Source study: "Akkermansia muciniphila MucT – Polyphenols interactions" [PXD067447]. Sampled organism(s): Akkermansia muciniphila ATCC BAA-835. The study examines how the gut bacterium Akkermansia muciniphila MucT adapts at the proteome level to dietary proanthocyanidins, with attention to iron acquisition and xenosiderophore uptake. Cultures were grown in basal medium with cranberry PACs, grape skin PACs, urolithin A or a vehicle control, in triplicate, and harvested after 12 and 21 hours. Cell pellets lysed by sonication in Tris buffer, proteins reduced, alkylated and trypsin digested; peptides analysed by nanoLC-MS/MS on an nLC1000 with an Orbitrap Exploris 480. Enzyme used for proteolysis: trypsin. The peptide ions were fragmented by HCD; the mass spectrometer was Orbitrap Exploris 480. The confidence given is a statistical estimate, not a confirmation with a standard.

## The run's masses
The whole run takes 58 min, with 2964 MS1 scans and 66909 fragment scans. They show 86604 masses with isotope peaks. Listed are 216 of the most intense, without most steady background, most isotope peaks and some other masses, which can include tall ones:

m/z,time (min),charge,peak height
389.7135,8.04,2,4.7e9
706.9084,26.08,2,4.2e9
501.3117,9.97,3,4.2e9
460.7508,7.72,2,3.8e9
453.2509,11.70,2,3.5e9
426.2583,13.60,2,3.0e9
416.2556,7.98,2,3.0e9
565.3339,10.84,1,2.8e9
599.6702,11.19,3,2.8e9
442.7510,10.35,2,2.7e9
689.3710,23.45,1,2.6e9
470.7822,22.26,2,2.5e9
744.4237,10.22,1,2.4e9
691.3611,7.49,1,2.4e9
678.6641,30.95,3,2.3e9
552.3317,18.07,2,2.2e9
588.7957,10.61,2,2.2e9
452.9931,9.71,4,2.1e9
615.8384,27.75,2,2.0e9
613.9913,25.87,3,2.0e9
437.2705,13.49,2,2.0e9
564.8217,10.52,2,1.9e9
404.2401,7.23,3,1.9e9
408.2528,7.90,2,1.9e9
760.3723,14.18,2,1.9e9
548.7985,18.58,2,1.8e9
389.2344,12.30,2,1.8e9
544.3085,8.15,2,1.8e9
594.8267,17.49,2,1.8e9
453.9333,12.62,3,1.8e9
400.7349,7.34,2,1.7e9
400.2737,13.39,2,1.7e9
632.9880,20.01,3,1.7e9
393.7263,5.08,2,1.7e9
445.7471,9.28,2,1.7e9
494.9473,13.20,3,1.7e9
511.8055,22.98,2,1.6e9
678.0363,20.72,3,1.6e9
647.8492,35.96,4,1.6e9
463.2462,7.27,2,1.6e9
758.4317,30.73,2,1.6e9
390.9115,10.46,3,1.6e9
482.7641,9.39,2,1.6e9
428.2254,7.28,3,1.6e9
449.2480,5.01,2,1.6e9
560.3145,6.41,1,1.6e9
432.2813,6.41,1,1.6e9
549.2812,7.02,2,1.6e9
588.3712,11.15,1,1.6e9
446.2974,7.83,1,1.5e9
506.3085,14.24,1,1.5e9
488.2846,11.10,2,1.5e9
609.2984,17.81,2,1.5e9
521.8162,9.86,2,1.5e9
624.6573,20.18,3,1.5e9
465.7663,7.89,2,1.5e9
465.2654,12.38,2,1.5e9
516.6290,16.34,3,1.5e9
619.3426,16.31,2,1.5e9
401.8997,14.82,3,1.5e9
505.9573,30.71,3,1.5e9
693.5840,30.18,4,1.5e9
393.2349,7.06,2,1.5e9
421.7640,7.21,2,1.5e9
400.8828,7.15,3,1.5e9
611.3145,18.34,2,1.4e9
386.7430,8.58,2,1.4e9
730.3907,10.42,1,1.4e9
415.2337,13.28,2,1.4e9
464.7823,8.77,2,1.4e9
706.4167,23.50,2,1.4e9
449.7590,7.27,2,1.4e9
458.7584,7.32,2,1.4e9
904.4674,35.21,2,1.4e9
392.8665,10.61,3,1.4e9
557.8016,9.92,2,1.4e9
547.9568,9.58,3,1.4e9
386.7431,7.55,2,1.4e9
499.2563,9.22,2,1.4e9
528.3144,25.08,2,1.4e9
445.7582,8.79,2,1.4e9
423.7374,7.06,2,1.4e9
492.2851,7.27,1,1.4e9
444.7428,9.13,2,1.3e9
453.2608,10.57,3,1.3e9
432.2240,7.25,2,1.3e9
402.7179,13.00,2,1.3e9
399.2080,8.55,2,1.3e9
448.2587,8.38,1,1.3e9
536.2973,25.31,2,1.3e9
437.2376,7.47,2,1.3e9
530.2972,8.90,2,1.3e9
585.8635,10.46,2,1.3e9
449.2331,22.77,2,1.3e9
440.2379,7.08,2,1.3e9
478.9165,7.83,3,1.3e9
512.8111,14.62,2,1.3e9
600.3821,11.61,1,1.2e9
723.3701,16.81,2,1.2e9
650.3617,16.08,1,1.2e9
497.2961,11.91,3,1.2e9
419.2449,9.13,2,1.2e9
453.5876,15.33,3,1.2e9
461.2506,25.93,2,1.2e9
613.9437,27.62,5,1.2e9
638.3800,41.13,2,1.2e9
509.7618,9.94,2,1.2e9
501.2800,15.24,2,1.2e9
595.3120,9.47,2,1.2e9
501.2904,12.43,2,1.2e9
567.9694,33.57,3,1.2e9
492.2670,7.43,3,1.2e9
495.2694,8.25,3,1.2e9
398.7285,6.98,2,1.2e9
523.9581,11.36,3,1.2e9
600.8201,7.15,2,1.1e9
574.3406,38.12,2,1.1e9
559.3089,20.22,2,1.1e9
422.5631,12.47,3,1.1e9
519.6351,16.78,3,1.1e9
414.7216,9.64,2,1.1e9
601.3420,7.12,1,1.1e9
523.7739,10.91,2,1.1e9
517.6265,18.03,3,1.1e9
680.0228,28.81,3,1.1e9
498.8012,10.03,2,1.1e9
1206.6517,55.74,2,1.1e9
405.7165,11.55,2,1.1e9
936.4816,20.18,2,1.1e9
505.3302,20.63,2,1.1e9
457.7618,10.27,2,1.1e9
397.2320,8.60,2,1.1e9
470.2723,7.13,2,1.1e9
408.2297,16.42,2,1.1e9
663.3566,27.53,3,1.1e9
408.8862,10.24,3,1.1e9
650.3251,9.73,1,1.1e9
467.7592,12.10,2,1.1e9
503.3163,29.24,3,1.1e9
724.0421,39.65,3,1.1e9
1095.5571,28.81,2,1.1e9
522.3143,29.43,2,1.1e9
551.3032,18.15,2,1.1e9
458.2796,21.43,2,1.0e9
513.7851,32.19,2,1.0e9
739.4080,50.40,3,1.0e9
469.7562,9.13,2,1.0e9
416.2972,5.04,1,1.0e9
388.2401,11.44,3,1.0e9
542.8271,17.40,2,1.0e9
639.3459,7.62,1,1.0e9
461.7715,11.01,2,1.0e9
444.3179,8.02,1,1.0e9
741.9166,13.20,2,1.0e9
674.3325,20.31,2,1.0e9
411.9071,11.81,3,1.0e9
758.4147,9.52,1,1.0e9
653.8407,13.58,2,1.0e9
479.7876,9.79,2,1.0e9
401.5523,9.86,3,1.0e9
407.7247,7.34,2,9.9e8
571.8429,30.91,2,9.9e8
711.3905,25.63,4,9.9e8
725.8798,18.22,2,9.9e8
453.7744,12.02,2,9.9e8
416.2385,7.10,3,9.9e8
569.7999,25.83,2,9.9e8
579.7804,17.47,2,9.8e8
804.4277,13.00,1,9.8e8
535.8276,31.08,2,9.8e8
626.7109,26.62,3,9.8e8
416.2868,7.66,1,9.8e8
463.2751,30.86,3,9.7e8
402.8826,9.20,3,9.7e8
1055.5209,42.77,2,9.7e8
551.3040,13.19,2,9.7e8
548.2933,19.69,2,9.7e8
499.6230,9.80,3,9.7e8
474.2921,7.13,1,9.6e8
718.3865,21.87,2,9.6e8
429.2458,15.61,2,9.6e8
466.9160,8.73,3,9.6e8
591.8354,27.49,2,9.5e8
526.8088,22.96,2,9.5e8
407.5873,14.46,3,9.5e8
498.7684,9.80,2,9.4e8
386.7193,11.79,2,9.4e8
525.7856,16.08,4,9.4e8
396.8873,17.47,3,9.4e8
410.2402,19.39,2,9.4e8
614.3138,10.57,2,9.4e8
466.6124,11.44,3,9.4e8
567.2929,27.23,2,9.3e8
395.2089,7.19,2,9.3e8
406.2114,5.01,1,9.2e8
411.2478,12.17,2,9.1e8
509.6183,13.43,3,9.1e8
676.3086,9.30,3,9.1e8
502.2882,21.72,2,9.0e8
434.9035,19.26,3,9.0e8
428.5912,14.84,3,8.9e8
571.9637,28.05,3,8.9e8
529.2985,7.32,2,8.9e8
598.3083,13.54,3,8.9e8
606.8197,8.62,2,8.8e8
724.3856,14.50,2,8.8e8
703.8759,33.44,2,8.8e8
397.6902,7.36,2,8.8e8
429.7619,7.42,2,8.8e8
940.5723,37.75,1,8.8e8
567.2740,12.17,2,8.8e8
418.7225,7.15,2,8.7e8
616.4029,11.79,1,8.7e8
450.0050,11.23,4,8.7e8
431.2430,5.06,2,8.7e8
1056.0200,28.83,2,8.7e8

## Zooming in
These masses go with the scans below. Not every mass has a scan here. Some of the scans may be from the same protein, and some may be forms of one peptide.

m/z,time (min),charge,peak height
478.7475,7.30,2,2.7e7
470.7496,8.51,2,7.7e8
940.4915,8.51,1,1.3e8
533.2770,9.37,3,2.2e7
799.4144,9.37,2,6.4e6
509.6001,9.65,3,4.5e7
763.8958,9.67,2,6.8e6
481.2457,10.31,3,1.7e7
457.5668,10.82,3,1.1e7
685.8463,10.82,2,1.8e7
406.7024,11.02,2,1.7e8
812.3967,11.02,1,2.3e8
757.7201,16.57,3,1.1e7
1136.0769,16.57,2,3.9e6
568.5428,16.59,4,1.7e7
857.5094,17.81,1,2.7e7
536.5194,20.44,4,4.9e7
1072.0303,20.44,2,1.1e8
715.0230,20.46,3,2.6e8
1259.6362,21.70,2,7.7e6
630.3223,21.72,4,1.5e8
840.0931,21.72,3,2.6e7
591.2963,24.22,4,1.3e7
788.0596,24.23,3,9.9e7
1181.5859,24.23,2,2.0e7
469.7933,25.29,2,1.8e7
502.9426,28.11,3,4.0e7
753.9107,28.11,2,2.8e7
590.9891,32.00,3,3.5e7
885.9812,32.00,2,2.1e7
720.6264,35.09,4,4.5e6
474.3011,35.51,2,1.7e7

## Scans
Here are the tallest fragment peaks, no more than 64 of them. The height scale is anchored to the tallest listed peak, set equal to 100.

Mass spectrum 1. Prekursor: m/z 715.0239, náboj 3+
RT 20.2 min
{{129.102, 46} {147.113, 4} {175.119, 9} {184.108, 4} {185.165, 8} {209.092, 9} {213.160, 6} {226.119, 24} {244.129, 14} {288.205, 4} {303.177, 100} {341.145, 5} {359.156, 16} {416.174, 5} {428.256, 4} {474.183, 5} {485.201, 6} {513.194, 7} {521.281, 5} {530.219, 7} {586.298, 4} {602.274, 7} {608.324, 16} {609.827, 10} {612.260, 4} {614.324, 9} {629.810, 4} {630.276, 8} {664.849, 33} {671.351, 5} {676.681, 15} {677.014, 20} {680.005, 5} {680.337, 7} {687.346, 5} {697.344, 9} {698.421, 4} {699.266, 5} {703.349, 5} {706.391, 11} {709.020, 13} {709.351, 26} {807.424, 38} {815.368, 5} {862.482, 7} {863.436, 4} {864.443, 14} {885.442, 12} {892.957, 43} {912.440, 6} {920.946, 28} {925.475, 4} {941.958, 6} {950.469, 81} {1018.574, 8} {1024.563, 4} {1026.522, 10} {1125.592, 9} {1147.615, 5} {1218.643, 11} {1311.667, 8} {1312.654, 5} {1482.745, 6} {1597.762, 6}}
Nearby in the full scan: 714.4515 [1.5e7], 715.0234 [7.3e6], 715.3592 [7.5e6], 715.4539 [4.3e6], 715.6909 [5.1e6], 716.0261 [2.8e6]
First choice: DKDGNWVTSVRPTTPADQR (firm)
Protein: Lipoprotein (Amuc_0700, B2UQ02)
Ion assignments: 303.177: y2; 950.469: y17++; 892.957: y16++; 807.424: y14++; 664.849: y12++; 920.946: b17++; 709.351: prec-NH3+++; 226.119: b2-H2O; 677.014: y18+++ isotope; 359.156: b3; 676.681: y18+++; 864.443: y15++; 244.129: b2; 709.020: prec-H2O+++; 885.442: y8; 175.119: y1; 614.324: y11++; 1311.667: y12-NH3; 513.194: b5-NH3; 530.219: b5; 941.958: y17-NH3++; 912.440: b17-NH3++; 416.174: b4; 341.145: b3-H2O; 687.346: y6; 815.368: b7; 521.281: y9++; 699.266: b6-NH3; 863.436: b16++; 629.810: b11++; 586.298: y5

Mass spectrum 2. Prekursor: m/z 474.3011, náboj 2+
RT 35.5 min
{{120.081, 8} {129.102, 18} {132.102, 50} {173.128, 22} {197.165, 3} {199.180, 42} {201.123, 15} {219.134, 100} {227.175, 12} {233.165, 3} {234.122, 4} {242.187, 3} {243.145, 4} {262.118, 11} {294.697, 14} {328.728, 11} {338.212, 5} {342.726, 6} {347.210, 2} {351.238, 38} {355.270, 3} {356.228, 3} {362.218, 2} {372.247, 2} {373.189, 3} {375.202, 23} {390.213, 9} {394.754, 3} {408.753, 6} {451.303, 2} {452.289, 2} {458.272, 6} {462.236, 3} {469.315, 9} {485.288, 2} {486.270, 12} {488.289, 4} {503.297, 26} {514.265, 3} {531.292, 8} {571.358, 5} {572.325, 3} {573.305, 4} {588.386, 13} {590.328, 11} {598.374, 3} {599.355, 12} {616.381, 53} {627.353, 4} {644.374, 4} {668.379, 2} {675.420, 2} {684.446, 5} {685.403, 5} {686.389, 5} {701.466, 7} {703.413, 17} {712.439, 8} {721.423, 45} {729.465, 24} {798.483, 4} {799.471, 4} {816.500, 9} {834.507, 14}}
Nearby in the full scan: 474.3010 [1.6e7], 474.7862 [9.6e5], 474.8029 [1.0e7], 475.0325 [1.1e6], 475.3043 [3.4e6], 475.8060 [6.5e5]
First choice: LLKNFISL (firm)
Protein: Imidazole glycerol phosphate synthase subunit HisH (hisH, B2UL24)
Ion assignments: 219.134: y2; 616.381: b5; 132.102: y1; 721.423: y6; 199.180: a2; 503.297: int(LKNF); 729.465: b6; 375.202: int(NFI); 703.413: y6-H2O; 201.123: y2-H2O; 834.507: y7; 588.386: a5; 227.175: b2; 599.355: b5-NH3; 262.118: int(NF); 390.213: int(KNF); 469.315: b4; 816.500: b7; 120.081: imm(F); 712.439: b6-NH3; 701.466: a6; 408.753: b7++; 234.122: int(NF-CO); 798.483: b7-H2O; 799.471: b7-NH3; 243.145: int(KN); 462.236: int(NFIS); 242.187: int(LK); 356.228: b6-H2O++; 598.374: b5-H2O; 355.270: b3; 451.303: b4-H2O; 452.289: b4-NH3

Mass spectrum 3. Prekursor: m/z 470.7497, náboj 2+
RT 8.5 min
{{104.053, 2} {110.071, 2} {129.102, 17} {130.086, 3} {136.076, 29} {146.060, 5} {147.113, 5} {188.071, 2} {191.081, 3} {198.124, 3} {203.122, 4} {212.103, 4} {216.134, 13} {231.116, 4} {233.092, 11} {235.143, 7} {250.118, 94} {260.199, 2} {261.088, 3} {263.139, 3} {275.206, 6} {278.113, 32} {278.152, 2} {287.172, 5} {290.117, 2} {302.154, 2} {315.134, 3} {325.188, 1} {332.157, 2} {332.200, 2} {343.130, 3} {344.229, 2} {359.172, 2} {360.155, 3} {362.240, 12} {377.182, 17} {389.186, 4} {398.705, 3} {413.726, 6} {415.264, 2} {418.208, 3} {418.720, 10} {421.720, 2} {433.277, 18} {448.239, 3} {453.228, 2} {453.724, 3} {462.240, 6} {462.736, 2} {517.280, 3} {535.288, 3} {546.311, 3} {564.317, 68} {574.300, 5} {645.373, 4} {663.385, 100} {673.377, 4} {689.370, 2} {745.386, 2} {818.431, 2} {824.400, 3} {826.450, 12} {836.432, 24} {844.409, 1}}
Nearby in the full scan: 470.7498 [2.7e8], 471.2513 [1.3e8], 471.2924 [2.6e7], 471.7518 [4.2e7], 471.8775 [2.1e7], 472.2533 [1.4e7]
First choice: NYVMASKK (firm)
Protein: Lipoprotein (Amuc_0700, B2UQ02)
Ion assignments: 663.385: y6; 250.118: a2; 564.317: y5; 278.113: b2; 136.076: imm(Y); 433.277: y4; 129.102: y1-H2O; 377.182: b3; 216.134: int(SK); 362.240: y3; 826.450: y7; 235.143: int(YV-CO); 413.726: y7++; 462.240: prec-NH3++; 275.206: y2; 147.113: y1; 287.172: int(ASK); 389.186: b7-NH3++; 203.122: int(VM-CO); 231.116: int(VM); 645.373: y6-H2O; 261.088: b2-NH3; 263.139: int(YV); 418.208: int(MASK); 546.311: y5-H2O; 198.124: int(SK-H2O); 360.155: b3-NH3; 130.086: y1-NH3; 104.053: imm(M); 415.264: y4-H2O; 302.154: int(VMA); 359.172: b3-H2O; 290.117: int(MAS); 344.229: y3-H2O; 332.200: y6++

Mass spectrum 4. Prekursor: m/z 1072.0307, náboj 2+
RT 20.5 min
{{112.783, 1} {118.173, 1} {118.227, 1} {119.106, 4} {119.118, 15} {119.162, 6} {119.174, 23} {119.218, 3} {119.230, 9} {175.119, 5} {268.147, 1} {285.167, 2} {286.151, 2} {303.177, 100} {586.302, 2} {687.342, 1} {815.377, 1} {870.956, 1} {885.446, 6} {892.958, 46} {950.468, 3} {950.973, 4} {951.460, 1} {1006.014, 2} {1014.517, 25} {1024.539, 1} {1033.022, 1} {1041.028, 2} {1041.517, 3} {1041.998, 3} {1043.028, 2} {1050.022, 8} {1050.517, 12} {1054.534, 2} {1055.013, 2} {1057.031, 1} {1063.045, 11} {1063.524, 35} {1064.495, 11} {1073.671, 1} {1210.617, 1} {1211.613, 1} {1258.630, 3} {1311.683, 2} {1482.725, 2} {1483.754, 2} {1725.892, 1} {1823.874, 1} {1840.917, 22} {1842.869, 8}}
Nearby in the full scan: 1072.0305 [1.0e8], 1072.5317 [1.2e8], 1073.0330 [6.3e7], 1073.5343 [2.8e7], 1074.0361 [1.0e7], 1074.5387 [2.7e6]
Same neutral mass as scan 1, at another charge and at about the same time. The peaks in common include scan 1's b7, y1, y2, y5, y6, y8, y16++ and y17++.
First choice: DKDGNWVTSVRPTTPADQR (firm)
Protein: Lipoprotein (Amuc_0700, B2UQ02)
Ion assignments: 303.177: y2; 892.958: y16++; 1063.524: prec-NH3++; 1014.517: y18++; 1840.917: b17; 1063.045: prec-H2O++; 885.446: y8; 175.119: y1; 950.973: y17++ isotope; 950.468: y17++; 1258.630: b11; 286.151: y2-NH3; 586.302: y5; 1311.683: y12-NH3; 1006.014: y18-NH3++; 285.167: y2-H2O; 815.377: b7; 1823.874: b17-NH3; 1211.613: y11-NH3 isotope; 1210.617: y11-NH3; 687.342: y6

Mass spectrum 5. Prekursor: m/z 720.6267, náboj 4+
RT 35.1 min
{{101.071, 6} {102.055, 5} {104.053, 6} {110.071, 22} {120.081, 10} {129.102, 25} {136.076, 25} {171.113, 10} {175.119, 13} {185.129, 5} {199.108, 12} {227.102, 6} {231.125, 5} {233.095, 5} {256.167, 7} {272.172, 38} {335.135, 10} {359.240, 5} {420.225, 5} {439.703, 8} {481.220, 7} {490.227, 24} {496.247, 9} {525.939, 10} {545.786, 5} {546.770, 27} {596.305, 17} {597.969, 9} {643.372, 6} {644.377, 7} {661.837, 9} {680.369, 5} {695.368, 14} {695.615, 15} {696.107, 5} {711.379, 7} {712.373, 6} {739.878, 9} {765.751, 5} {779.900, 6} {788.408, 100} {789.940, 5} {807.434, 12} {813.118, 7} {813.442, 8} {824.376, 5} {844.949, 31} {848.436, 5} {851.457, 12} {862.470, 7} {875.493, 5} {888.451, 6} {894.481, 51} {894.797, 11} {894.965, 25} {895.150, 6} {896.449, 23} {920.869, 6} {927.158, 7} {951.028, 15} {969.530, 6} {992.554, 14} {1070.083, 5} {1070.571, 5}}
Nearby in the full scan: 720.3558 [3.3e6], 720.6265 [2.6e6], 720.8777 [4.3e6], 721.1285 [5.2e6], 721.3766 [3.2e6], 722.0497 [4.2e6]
First choice: TPEDAAGVTHLVLPGVGAFGDCAEKLRR (firm)
Protein: Imidazole glycerol phosphate synthase subunit HisH (hisH, B2UL24)
Ion assignments: 788.408: y15++; 894.481: y17++; 844.949: y16++; 546.770: b11++; 490.227: b10++; 110.071: imm(H); 596.305: b12++; 951.028: y18++; 695.615: y27++++ isotope; 695.368: y27++++; 175.119: y1; 851.457: y25+++; 199.108: b2; 171.113: a2; 120.081: imm(F); 525.939: y15+++; 661.837: y12++; 739.878: y14++; 481.220: b10-H2O++; 813.118: y24+++; 711.379: y13++; 779.900: y15-NH3++; 227.102: int(PE); 765.751: y22+++; 102.055: imm(E); 1070.083: y20++; 875.493: y7; 824.376: b9-H2O

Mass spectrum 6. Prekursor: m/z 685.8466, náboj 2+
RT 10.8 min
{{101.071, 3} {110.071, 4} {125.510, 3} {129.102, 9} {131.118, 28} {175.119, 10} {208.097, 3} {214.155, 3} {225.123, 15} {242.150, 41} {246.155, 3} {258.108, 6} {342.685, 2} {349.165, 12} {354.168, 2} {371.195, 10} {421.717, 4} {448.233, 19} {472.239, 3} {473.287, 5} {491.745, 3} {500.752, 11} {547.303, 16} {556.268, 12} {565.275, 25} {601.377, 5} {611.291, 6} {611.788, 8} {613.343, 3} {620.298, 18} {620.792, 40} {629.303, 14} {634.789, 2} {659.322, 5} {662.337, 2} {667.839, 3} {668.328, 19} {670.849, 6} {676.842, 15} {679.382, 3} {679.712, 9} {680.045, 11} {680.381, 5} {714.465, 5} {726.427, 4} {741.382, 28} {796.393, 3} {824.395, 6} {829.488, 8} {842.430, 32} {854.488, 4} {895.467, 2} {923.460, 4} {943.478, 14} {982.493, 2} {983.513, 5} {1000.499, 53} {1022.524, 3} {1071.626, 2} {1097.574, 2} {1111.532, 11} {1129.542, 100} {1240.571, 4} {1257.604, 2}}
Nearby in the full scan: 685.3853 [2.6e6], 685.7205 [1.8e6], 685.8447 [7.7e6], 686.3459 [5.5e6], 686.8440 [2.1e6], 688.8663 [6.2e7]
First choice: LQEGTTGHVVCAR (firm)
Protein: Uncharacterized protein (Amuc_1086, B2UR27)
Ion assignments: 1129.542: y11; 1000.499: y10; 242.150: b2; 620.792: y12-NH3++; 842.430: y8; 741.382: y7; 565.275: y11++; 448.233: y4; 620.298: y12-H2O++; 547.303: y5; 676.842: prec-H2O++; 225.123: b2-NH3; 629.303: y12++; 943.478: y9; 349.165: y3; 556.268: y11-H2O++; 500.752: y10++; 1111.532: y11-H2O; 175.119: y1; 371.195: b3; 824.395: b8; 258.108: int(QE); 421.717: y8++; 923.460: b9; 110.071: imm(H); 1240.571: y12-NH3; 491.745: y10-H2O++; 214.155: a2; 1022.524: b10; 472.239: y9++; 796.393: a8; 101.071: imm(Q); 246.155: y2; 982.493: y10-H2O; 354.168: b3-NH3; 895.467: a9; 1257.604: y12; 342.685: y6++
Likely also present: VRQGATLQENKDIKGQIR [z=3] - 601.377: y5; 613.343: b6; 714.465: y6; 726.427: b7; 829.488: y7; 854.488: b8; 1071.626: y9; 1097.574: b10

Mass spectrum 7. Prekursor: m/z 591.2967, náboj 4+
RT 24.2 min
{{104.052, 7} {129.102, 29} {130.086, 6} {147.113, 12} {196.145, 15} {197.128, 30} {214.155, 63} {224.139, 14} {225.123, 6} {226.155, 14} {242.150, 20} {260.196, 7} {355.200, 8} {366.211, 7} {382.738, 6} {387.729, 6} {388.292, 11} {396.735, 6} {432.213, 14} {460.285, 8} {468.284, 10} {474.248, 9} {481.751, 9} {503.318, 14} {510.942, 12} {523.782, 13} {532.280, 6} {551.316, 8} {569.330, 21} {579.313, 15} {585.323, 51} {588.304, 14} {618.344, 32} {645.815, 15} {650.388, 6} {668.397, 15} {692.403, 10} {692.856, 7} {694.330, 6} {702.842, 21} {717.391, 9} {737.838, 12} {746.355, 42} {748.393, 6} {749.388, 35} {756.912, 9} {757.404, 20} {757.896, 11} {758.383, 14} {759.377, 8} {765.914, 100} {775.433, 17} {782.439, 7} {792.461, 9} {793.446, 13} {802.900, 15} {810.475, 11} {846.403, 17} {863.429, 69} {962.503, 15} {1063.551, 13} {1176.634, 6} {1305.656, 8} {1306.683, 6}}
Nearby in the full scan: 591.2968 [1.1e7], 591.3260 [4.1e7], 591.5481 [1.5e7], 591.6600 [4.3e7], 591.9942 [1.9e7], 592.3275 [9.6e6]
First choice: SKVQWEISNDEVTDRDTALR (good)
Protein: Uncharacterized protein (Amuc_1086, B2UR27)
Ion assignments: 746.355: y13++; 702.842: y12++; 645.815: y11++; 802.900: y14++; 758.383: b6; 588.304: y10++; 523.782: y9++; 737.838: y13-NH3++; 474.248: y8++; 460.285: y4; 366.211: y6++; 694.330: y12-NH3++
Likely also present: QLPKELTVNMDDKLK [z=3] - 147.113: y1; 242.150: b2; 260.196: y2; 388.292: y3; 503.318: y4; 618.344: y5; 749.388: y6; 810.475: b7; 863.429: y7; 962.503: y8; 1063.551: y9; 1176.634: y10

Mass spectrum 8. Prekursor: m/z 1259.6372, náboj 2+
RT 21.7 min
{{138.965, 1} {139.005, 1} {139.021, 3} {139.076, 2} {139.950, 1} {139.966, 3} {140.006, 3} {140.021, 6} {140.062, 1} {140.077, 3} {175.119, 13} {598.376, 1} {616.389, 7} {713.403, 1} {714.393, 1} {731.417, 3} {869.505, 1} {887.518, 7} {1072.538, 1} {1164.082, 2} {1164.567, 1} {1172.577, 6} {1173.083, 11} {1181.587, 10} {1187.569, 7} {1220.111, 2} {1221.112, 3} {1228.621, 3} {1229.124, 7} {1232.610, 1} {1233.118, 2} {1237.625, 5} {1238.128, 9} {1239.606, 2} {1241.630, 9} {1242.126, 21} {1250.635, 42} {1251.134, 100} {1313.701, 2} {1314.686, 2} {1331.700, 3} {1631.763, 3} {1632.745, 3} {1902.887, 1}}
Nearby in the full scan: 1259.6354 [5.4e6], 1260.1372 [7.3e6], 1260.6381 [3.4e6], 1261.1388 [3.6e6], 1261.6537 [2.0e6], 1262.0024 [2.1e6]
First choice: SKVQWEISNDEVTDRDTALRR (good)
Protein: Uncharacterized protein (Amuc_1086, B2UR27)
Ion assignments: 1251.134: prec-NH3++; 1250.635: prec-H2O++; 175.119: y1; 1173.083: b20++ isotope; 887.518: y7; 1187.569: b10; 616.389: y5; 1172.577: b20++; 1631.763: b14; 731.417: y6; 1331.700: y11; 1313.701: y11-H2O; 1314.686: y11-NH3; 869.505: y7-H2O; 598.376: y5-H2O; 1902.887: b16; 713.403: y6-H2O; 714.393: y6-NH3; 1072.538: b9

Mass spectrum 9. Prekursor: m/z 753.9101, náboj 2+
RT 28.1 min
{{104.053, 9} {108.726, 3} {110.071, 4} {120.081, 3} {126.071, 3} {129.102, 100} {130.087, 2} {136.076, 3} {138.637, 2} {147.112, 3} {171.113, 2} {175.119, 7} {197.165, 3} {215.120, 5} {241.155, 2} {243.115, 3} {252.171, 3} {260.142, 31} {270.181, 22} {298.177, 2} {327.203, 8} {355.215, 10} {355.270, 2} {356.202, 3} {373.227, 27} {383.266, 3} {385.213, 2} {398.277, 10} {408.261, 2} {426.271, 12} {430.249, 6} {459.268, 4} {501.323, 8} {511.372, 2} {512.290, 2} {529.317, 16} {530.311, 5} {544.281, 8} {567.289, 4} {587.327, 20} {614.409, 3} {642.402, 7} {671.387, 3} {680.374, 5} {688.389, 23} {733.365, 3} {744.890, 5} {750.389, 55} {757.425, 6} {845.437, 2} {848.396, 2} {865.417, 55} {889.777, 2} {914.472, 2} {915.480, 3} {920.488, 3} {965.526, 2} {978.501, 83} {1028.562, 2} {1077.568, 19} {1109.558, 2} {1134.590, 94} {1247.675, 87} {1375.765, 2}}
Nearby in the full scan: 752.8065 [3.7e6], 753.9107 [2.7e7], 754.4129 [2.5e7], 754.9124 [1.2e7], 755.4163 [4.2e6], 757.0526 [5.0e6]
First choice: MKLGVIDYGAGNLR (firm)
Protein: Imidazole glycerol phosphate synthase subunit HisH (hisH, B2UL24)
Ion assignments: 1134.590: y11; 1247.675: y12; 978.501: y9; 750.389: y7; 865.417: y8; 260.142: b2; 373.227: b3; 688.389: y13++; 270.181: int(LGV); 587.327: y6; 1077.568: y10; 529.317: b5; 355.215: b3-H2O; 398.277: int(KLGV); 104.053: imm(M); 544.281: b11-H2O++; 501.323: a5; 175.119: y1; 642.402: b6; 757.425: b7; 430.249: b4; 459.268: y4; 614.409: a6; 243.115: b2-NH3; 383.266: int(LGVI); 733.365: y7-NH3; 920.488: b8; 136.076: imm(Y); 356.202: b3-NH3; 1375.765: y13; 848.396: y8-NH3; 171.113: int(LG); 512.290: b5-NH3

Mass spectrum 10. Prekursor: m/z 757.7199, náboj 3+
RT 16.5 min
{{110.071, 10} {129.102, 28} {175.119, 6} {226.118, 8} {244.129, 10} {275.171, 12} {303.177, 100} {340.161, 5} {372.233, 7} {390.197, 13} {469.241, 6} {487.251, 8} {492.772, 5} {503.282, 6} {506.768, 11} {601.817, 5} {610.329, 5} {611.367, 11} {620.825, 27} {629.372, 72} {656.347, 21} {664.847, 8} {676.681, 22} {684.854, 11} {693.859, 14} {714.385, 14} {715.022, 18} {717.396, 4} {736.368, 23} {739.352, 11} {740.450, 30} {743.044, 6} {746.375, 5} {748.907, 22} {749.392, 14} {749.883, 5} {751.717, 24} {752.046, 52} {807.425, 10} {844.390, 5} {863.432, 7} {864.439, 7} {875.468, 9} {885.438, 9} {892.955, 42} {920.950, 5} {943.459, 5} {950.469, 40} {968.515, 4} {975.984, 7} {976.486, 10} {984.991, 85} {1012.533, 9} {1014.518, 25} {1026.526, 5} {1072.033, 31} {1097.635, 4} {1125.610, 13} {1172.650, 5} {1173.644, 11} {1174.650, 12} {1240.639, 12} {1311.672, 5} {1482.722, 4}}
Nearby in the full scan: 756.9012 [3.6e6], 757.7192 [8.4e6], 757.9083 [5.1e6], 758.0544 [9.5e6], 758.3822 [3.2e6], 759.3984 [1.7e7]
Compared with scan 1, the neutral mass is about 128.09 Da heavier. The peaks in common include scan 1's y2, y8, y12++, y14++, y15++, y16++, y17++ and y18+++. Moved by the same mass, divided by the ion's charge: that scan's b3 to 487.251 (b4 here), b7 to 943.459 (b8 here), b11++ to 693.859 (b12++ here), b17++ to 984.991 (b18++ here).
First choice: KDKDGNWVTSVRPTTPADQR (firm)
Protein: Lipoprotein (Amuc_0700, B2UQ02)
Ion assignments: 303.177: y2; 984.991: b18++; 752.046: prec-NH3+++; 892.955: y16++; 950.469: y17++; 1072.033: y19++; 1014.518: y18++; 751.717: prec-H2O+++; 676.681: y18+++; 656.347: y12-NH3++; 715.022: y19+++; 693.859: b12++; 714.385: y13++; 684.854: b12-H2O++; 807.425: y14++; 976.486: b18-NH3++; 244.129: b2; 885.438: y8; 664.847: y12++; 226.118: b2-H2O; 487.251: b4; 864.439: y15++; 975.984: b18-H2O++; 175.119: y1; 469.241: b4-H2O; 844.390: b7; 1311.672: y12-NH3; 943.459: b8

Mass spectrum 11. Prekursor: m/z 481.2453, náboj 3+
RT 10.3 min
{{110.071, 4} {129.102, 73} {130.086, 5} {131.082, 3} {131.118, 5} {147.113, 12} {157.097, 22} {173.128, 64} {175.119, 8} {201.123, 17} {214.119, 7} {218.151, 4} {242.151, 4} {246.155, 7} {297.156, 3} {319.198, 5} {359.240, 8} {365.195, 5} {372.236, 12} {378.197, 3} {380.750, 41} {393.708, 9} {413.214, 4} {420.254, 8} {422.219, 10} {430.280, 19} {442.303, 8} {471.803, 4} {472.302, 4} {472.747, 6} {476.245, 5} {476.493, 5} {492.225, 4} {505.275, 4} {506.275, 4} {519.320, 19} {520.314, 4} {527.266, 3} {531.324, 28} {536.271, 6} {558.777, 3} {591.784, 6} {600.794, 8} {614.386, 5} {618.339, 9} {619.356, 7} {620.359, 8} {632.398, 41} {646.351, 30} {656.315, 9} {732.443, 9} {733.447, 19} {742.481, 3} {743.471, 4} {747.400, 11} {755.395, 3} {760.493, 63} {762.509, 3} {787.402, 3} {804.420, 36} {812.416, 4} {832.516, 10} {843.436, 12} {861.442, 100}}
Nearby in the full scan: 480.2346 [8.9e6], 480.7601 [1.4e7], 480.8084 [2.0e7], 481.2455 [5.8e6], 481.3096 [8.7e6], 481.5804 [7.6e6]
First choice: LQEGTTGHVVC[+71.0371]AR (tentative)
Protein: Uncharacterized protein (Amuc_1086, B2UR27), if the peptide is right
Ion assignments: 618.339: y5; 656.315: y12-NH3++; 600.794: y11++; 175.119: y1; 246.155: y2; 591.784: y11-H2O++; 536.271: y10++; 242.151: b2; 812.416: y7; 110.071: imm(H); 755.395: y6; 527.266: y10-H2O++; 378.197: y6++

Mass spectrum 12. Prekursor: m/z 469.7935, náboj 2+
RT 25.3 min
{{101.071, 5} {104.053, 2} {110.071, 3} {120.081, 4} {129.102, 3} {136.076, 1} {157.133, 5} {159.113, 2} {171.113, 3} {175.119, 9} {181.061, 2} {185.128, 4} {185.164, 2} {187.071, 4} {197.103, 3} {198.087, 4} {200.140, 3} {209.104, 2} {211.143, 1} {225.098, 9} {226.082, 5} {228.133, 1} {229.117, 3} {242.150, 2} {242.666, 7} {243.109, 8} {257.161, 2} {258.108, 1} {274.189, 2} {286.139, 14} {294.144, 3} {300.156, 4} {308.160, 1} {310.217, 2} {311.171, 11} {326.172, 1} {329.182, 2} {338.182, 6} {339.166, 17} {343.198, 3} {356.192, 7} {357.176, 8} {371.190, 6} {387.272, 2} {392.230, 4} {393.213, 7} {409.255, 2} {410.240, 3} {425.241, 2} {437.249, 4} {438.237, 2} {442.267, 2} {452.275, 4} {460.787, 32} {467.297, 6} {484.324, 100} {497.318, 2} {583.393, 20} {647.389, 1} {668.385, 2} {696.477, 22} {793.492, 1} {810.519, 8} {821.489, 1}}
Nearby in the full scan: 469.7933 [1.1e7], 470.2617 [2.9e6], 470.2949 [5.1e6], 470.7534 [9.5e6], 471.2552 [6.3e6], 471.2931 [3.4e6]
First choice: QNLVPLVR (firm)
Protein: Imidazole glycerol phosphate synthase subunit HisH (hisH, B2UL24)
Ion assignments: 484.324: y4; 460.787: prec-H2O++; 696.477: y6; 583.393: y5; 339.166: b3-NH3; 175.119: y1; 225.098: b2-H2O; 810.519: y7; 243.109: b2; 356.192: b3; 242.666: y4++; 338.182: b3-H2O; 467.297: y4-NH3; 226.082: b2-NH3; 101.071: a1; 437.249: b4-H2O; 200.140: int(NL-CO); 387.272: y3; 257.161: y2-NH3; 438.237: b4-NH3; 274.189: y2; 228.133: int(NL); 647.389: b6-H2O; 793.492: y7-NH3; 211.143: int(PL)

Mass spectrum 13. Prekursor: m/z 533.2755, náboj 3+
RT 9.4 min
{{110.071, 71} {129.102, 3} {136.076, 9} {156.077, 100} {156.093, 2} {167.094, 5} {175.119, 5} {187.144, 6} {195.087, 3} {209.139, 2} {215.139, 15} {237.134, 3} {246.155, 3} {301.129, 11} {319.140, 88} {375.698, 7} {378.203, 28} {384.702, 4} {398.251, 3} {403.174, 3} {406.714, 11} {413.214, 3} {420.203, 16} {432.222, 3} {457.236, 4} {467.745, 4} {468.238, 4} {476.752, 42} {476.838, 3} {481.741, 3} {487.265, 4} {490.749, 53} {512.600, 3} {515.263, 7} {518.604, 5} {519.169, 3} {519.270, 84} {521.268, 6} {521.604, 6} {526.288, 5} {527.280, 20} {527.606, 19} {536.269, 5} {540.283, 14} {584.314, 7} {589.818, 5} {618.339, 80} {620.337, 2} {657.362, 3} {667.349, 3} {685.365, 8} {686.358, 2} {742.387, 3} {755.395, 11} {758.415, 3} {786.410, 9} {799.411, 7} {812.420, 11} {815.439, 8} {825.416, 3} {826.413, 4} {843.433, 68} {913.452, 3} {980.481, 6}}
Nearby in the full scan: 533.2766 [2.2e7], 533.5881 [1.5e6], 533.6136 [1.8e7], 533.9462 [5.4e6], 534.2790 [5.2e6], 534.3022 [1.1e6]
First choice: RLQEGTTGHVVC[+71.0371]AR (good)
Protein: Uncharacterized protein (Amuc_1086, B2UR27)
Ion assignments: 519.270: y4; 618.339: y5; 110.071: imm(H); 843.433: b8; 490.749: b9++; 378.203: y6++; 527.280: prec-H2O+++; 527.606: prec-NH3+++; 420.203: y3; 540.283: b10++; 812.420: y7; 755.395: y6; 406.714: y7++; 786.410: b7; 685.365: b6; 815.439: a8; 584.314: b5; 799.411: prec++; 980.481: b9; 175.119: y1; 589.818: b11++; 167.094: int(GH-CO); 536.269: y10++; 384.702: b7-H2O++; 457.236: y8++; 826.413: b8-NH3; 398.251: b3; 195.087: int(GH); 481.741: b9-H2O++; 237.134: int(HV); 403.174: y3-NH3; 825.416: b8-H2O; 758.415: a7; 246.155: y2; 413.214: b8-H2O++; 667.349: b6-H2O; 209.139: int(HV-CO)

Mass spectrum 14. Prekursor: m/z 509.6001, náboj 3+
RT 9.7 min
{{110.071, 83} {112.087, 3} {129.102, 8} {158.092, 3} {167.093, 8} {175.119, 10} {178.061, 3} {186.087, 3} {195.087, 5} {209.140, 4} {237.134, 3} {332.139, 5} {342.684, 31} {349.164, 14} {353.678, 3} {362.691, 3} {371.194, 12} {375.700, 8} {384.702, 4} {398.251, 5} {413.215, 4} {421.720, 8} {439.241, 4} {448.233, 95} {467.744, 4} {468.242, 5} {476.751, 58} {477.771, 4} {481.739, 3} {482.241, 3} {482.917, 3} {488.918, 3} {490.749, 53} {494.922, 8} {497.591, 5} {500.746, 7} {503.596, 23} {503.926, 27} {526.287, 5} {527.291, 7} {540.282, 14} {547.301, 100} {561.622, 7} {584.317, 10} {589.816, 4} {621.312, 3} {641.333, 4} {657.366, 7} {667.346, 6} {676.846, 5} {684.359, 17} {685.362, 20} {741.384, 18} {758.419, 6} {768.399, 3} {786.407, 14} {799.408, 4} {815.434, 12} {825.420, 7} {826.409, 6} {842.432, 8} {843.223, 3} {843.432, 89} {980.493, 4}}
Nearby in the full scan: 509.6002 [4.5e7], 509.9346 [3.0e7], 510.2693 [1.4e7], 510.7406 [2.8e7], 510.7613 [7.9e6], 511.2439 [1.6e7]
Compared with scan 13, the neutral mass is about 71.03 Da lighter. Shared peaks include that scan's b6, b7, b8, b9, b9++, b10++, b11++ and y1. Moved by the same mass, divided by the ion's charge: scan 13's y4 to 448.233, y5 to 547.301, y6 to 684.359, y6++ to 342.684, y7 to 741.384.
First choice: RLQEGTTGHVVCAR (firm)
Protein: Uncharacterized protein (Amuc_1086, B2UR27)
Ion assignments: 547.301: y5; 448.233: y4; 843.432: b8; 110.071: imm(H); 490.749: b9++; 342.684: y6++; 503.926: prec-NH3+++; 503.596: prec-H2O+++; 685.362: b6; 741.384: y7; 684.359: y6; 349.164: y3; 540.282: b10++; 786.407: b7; 371.194: y7++; 815.434: a8; 175.119: y1; 584.317: b5; 421.720: y8++; 167.093: int(GH-CO); 842.432: y8; 527.291: b4; 825.420: b8-H2O; 657.366: a6; 667.346: b6-H2O; 826.409: b8-NH3; 758.419: a7; 332.139: y3-NH3; 195.087: int(GH); 398.251: b3; 676.846: b13++; 980.493: b9; 589.816: b11++; 384.702: b7-H2O++; 209.140: int(HV-CO); 413.215: b8-H2O++; 237.134: int(HV); 158.092: y1-NH3; 482.241: b9-NH3++; 768.399: b7-H2O; 481.739: b9-H2O++; 112.087: imm(R-NH3)

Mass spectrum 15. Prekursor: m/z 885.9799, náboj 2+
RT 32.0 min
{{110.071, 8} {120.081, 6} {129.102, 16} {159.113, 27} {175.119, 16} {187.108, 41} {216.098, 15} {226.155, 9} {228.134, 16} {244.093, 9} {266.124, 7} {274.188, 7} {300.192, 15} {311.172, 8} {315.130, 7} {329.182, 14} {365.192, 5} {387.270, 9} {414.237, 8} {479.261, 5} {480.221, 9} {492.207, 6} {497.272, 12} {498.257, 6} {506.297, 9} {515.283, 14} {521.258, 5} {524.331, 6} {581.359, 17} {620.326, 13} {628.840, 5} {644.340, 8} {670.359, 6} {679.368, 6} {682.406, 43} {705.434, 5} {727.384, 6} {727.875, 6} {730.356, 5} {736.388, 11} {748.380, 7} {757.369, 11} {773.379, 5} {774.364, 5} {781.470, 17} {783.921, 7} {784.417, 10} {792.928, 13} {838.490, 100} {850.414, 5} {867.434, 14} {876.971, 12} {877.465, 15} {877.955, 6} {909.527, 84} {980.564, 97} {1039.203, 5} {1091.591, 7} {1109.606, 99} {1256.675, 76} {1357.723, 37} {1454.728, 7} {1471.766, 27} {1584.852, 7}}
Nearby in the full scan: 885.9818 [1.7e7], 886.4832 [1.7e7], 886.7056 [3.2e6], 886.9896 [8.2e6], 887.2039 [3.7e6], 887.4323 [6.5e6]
First choice: SVLNTFEAAGVTGHLVR (firm)
Protein: Imidazole glycerol phosphate synthase subunit HisH (hisH, B2UL24)
Ion assignments: 838.490: y8; 1109.606: y11; 980.564: y10; 909.527: y9; 1256.675: y12; 682.406: y6; 187.108: b2; 1357.723: y13; 159.113: a2; 1471.766: y14; 781.470: y7; 228.134: int(LN); 175.119: y1; 877.465: prec-NH3++; 300.192: b3; 216.098: int(NT); 329.182: int(LNT); 515.283: b5; 792.928: y15++; 620.326: y12-NH3++; 497.272: b5-H2O; 876.971: prec-H2O++; 736.388: y14++; 784.417: y15-NH3++; 387.270: y3; 110.071: imm(H); 311.172: int(LNT-H2O); 414.237: b4; 644.340: b6-H2O; 1454.728: y14-NH3; 783.921: y15-H2O++; 274.188: y2; 1091.591: y11-H2O; 1584.852: y15; 679.368: y13++; 498.257: b5-NH3; 524.331: y4; 670.359: y13-H2O++; 120.081: imm(F); 492.207: int(NTFE); 727.384: y14-H2O++; 727.875: y14-NH3++; 628.840: y12++; 773.379: b7-H2O; 774.364: b7-NH3

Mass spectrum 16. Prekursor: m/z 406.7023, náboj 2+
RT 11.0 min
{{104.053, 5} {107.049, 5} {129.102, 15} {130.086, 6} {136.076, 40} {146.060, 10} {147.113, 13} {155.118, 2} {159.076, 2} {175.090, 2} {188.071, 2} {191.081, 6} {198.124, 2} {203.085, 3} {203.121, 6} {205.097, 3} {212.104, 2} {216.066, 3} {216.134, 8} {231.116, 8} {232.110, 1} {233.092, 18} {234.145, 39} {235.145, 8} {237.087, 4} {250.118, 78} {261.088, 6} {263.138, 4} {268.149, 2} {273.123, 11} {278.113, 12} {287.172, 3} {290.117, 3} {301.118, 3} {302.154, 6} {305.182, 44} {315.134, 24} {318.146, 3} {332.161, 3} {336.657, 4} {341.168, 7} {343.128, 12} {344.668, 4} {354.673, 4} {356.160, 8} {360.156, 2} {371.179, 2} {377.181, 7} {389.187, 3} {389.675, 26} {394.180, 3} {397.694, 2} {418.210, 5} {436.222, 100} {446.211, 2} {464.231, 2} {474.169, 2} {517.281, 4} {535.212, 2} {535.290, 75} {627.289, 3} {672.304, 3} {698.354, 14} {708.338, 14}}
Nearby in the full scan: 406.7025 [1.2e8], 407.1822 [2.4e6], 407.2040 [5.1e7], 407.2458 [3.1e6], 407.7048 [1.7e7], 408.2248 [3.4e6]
Against scan 3, this peptide measures about 128.09 Da lighter. Recurring here: that scan's b2, b3 and y1. Moved by the same mass, divided by the ion's charge: scan 3's y3 to 234.145 (y2 here), y4 to 305.182 (y3 here), y5 to 436.222 (y4 here), y6 to 535.290 (y5 here), y6++ to 268.149 (y5++ here).
First choice: NYVMASK (firm)
Protein: Lipoprotein (Amuc_0700, B2UQ02)
Ion assignments: 436.222: y4; 250.118: a2; 535.290: y5; 305.182: y3; 136.076: imm(Y); 234.145: y2; 129.102: y1-H2O; 698.354: y6; 147.113: y1; 278.113: b2; 216.134: y2-H2O; 235.145: int(YV-CO); 231.116: int(VM); 341.168: y6-NH3++; 377.181: b3; 261.088: b2-NH3; 203.121: int(VM-CO); 302.154: int(VMA); 130.086: y1-NH3; 104.053: imm(M); 418.210: y4-H2O; 263.138: int(YV); 517.281: y5-H2O; 290.117: int(MAS); 203.085: int(MA); 287.172: y3-H2O; 394.180: int(YVM); 389.187: int(VMAS); 360.156: b3-NH3; 268.149: y5++; 175.090: int(MA-CO); 159.076: int(AS); 397.694: prec-H2O++

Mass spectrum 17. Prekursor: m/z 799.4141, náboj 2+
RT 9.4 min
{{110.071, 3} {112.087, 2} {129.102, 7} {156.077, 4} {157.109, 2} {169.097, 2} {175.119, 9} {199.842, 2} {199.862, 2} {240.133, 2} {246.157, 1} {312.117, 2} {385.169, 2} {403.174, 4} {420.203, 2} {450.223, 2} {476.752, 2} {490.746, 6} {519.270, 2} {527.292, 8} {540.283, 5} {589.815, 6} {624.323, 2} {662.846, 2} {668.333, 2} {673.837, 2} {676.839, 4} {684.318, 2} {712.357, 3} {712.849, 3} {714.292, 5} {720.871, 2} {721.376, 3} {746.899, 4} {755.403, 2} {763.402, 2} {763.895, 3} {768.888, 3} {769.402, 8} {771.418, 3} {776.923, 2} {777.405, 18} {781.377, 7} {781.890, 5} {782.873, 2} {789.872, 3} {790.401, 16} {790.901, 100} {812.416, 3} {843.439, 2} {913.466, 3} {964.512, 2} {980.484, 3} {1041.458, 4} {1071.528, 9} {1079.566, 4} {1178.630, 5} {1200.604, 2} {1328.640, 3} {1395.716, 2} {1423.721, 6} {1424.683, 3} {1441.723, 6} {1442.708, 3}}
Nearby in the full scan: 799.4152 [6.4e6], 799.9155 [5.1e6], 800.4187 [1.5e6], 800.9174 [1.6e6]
The same neutral mass as scan 13, in a different charge state and at about the same time. Shared peaks include that scan's b10++, b11++, y1, y2, y3, y4, y6 and y7.
First choice: RLQEGTTGHVVC[+71.0371]AR (good)
Protein: Uncharacterized protein (Amuc_1086, B2UR27)
Ion assignments: 790.901: prec-NH3++; 790.401: prec-H2O++; 1071.528: y10; 175.119: y1; 527.292: b4; 1441.723: y13; 490.746: b9++; 589.815: b11++; 1423.721: b13; 1178.630: b11; 540.283: b10++; 676.839: b12++; 403.174: y3-NH3; 1079.566: b10; 1328.640: y12; 812.416: y7; 980.484: b9; 110.071: imm(H); 721.376: y13++; 1424.683: y13-NH3; 712.357: b13++; 712.849: y13-NH3++; 913.466: y8; 755.403: y6; 668.333: b6-NH3; 1395.716: a13; 112.087: imm(R-NH3); 420.203: y3; 843.439: b8; 157.109: y1-H2O; 519.270: y4; 246.157: y2

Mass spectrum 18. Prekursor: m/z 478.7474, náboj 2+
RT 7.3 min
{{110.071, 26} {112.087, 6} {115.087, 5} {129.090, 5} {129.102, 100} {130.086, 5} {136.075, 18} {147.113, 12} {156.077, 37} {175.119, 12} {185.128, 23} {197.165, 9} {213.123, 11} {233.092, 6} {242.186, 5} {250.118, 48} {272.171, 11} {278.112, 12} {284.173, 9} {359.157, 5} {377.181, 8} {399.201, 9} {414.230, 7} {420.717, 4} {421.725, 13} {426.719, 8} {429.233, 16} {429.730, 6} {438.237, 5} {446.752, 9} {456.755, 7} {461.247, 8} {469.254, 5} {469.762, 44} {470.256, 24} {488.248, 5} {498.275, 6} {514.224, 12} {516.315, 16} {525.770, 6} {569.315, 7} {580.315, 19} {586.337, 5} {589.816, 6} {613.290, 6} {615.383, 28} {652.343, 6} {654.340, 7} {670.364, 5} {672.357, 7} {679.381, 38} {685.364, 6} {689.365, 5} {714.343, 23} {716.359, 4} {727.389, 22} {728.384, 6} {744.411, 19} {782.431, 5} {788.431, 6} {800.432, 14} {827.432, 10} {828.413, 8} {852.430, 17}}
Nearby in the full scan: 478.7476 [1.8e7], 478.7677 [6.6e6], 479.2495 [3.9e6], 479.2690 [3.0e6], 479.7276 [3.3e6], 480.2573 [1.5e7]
Compared with scan 3, this peptide measures about 16.00 Da heavier. Recurring here: scan 3's b2, b3 and y1. Shifted by that mass, divided by the ion's charge: scan 3's y5 to 580.315, y6 to 679.381, y7++ to 421.725.
First choice: NYVM[+15.9949]ASKK (firm)
Protein: Lipoprotein (Amuc_0700, B2UQ02)
Ion assignments: 129.102: y1-H2O; 250.118: a2; 679.381: y6; 615.383: y6-CH4SO; 580.315: y5; 136.075: imm(Y); 516.315: y5-CH4SO; 421.725: y7++; 147.113: y1; 278.112: b2; 377.181: b3; 130.086: y1-NH3

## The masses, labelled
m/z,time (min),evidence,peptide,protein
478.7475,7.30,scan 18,NYVM[+15.9949]ASKK,Lipoprotein (B2UQ02)
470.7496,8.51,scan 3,NYVMASKK,Lipoprotein (B2UQ02)
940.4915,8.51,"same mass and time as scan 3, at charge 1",NYVMASKK,Lipoprotein (B2UQ02)
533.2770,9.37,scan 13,RLQEGTTGHVVC[+71.0371]AR,Uncharacterized protein (B2UR27)
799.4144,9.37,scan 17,RLQEGTTGHVVC[+71.0371]AR,Uncharacterized protein (B2UR27)
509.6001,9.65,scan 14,RLQEGTTGHVVCAR,Uncharacterized protein (B2UR27)
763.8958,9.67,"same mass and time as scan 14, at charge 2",RLQEGTTGHVVCAR,Uncharacterized protein (B2UR27)
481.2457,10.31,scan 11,LQEGTTGHVVC[+71.0371]AR (only a guess),"Uncharacterized protein (B2UR27), if the peptide is right"
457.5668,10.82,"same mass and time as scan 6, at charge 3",LQEGTTGHVVCAR,Uncharacterized protein (B2UR27)
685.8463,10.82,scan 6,LQEGTTGHVVCAR,Uncharacterized protein (B2UR27)
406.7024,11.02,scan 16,NYVMASK,Lipoprotein (B2UQ02)
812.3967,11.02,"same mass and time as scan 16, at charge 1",NYVMASK,Lipoprotein (B2UQ02)
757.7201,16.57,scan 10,KDKDGNWVTSVRPTTPADQR,Lipoprotein (B2UQ02)
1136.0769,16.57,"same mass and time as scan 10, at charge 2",KDKDGNWVTSVRPTTPADQR,Lipoprotein (B2UQ02)
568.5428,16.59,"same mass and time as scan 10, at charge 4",KDKDGNWVTSVRPTTPADQR,Lipoprotein (B2UQ02)
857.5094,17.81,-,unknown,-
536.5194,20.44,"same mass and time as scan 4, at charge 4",DKDGNWVTSVRPTTPADQR,Lipoprotein (B2UQ02)
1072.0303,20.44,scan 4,DKDGNWVTSVRPTTPADQR,Lipoprotein (B2UQ02)
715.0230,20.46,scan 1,DKDGNWVTSVRPTTPADQR,Lipoprotein (B2UQ02)
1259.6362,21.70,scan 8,SKVQWEISNDEVTDRDTALRR,Uncharacterized protein (B2UR27)
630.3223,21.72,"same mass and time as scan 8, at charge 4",SKVQWEISNDEVTDRDTALRR,Uncharacterized protein (B2UR27)
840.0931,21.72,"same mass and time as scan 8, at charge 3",SKVQWEISNDEVTDRDTALRR,Uncharacterized protein (B2UR27)
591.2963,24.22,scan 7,SKVQWEISNDEVTDRDTALR,Uncharacterized protein (B2UR27)
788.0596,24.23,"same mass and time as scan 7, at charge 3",SKVQWEISNDEVTDRDTALR,Uncharacterized protein (B2UR27)
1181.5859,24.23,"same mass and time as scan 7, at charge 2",SKVQWEISNDEVTDRDTALR,Uncharacterized protein (B2UR27)
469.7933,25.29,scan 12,QNLVPLVR,hisH
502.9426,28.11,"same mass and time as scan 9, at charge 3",MKLGVIDYGAGNLR,hisH
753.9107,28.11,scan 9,MKLGVIDYGAGNLR,hisH
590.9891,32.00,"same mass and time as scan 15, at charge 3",SVLNTFEAAGVTGHLVR,hisH
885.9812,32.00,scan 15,SVLNTFEAAGVTGHLVR,hisH
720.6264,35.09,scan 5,TPEDAAGVTHLVLPGVGAFGDCAEKLRR,hisH
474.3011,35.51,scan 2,LLKNFISL,hisH

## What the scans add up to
- Scans 1, 3, 4, 10, 16 and 18: 4 peptides of Lipoprotein (Amuc_0700, B2UQ02). These scans cover residues 108-127 and 130-137 of its 139 residues.
- Scans 2, 5, 9, 12 and 15: 5 peptides of Imidazole glycerol phosphate synthase subunit HisH (hisH, B2UL24). These scans cover residues 1-67 and 195-202 of its 202 residues.
- Scans 6, 7, 8, 13, 14 and 17: 4 peptides of Uncharacterized protein (Amuc_1086, B2UR27). These scans cover residues 2-35 of its 135 residues. Scan 11 may belong here too.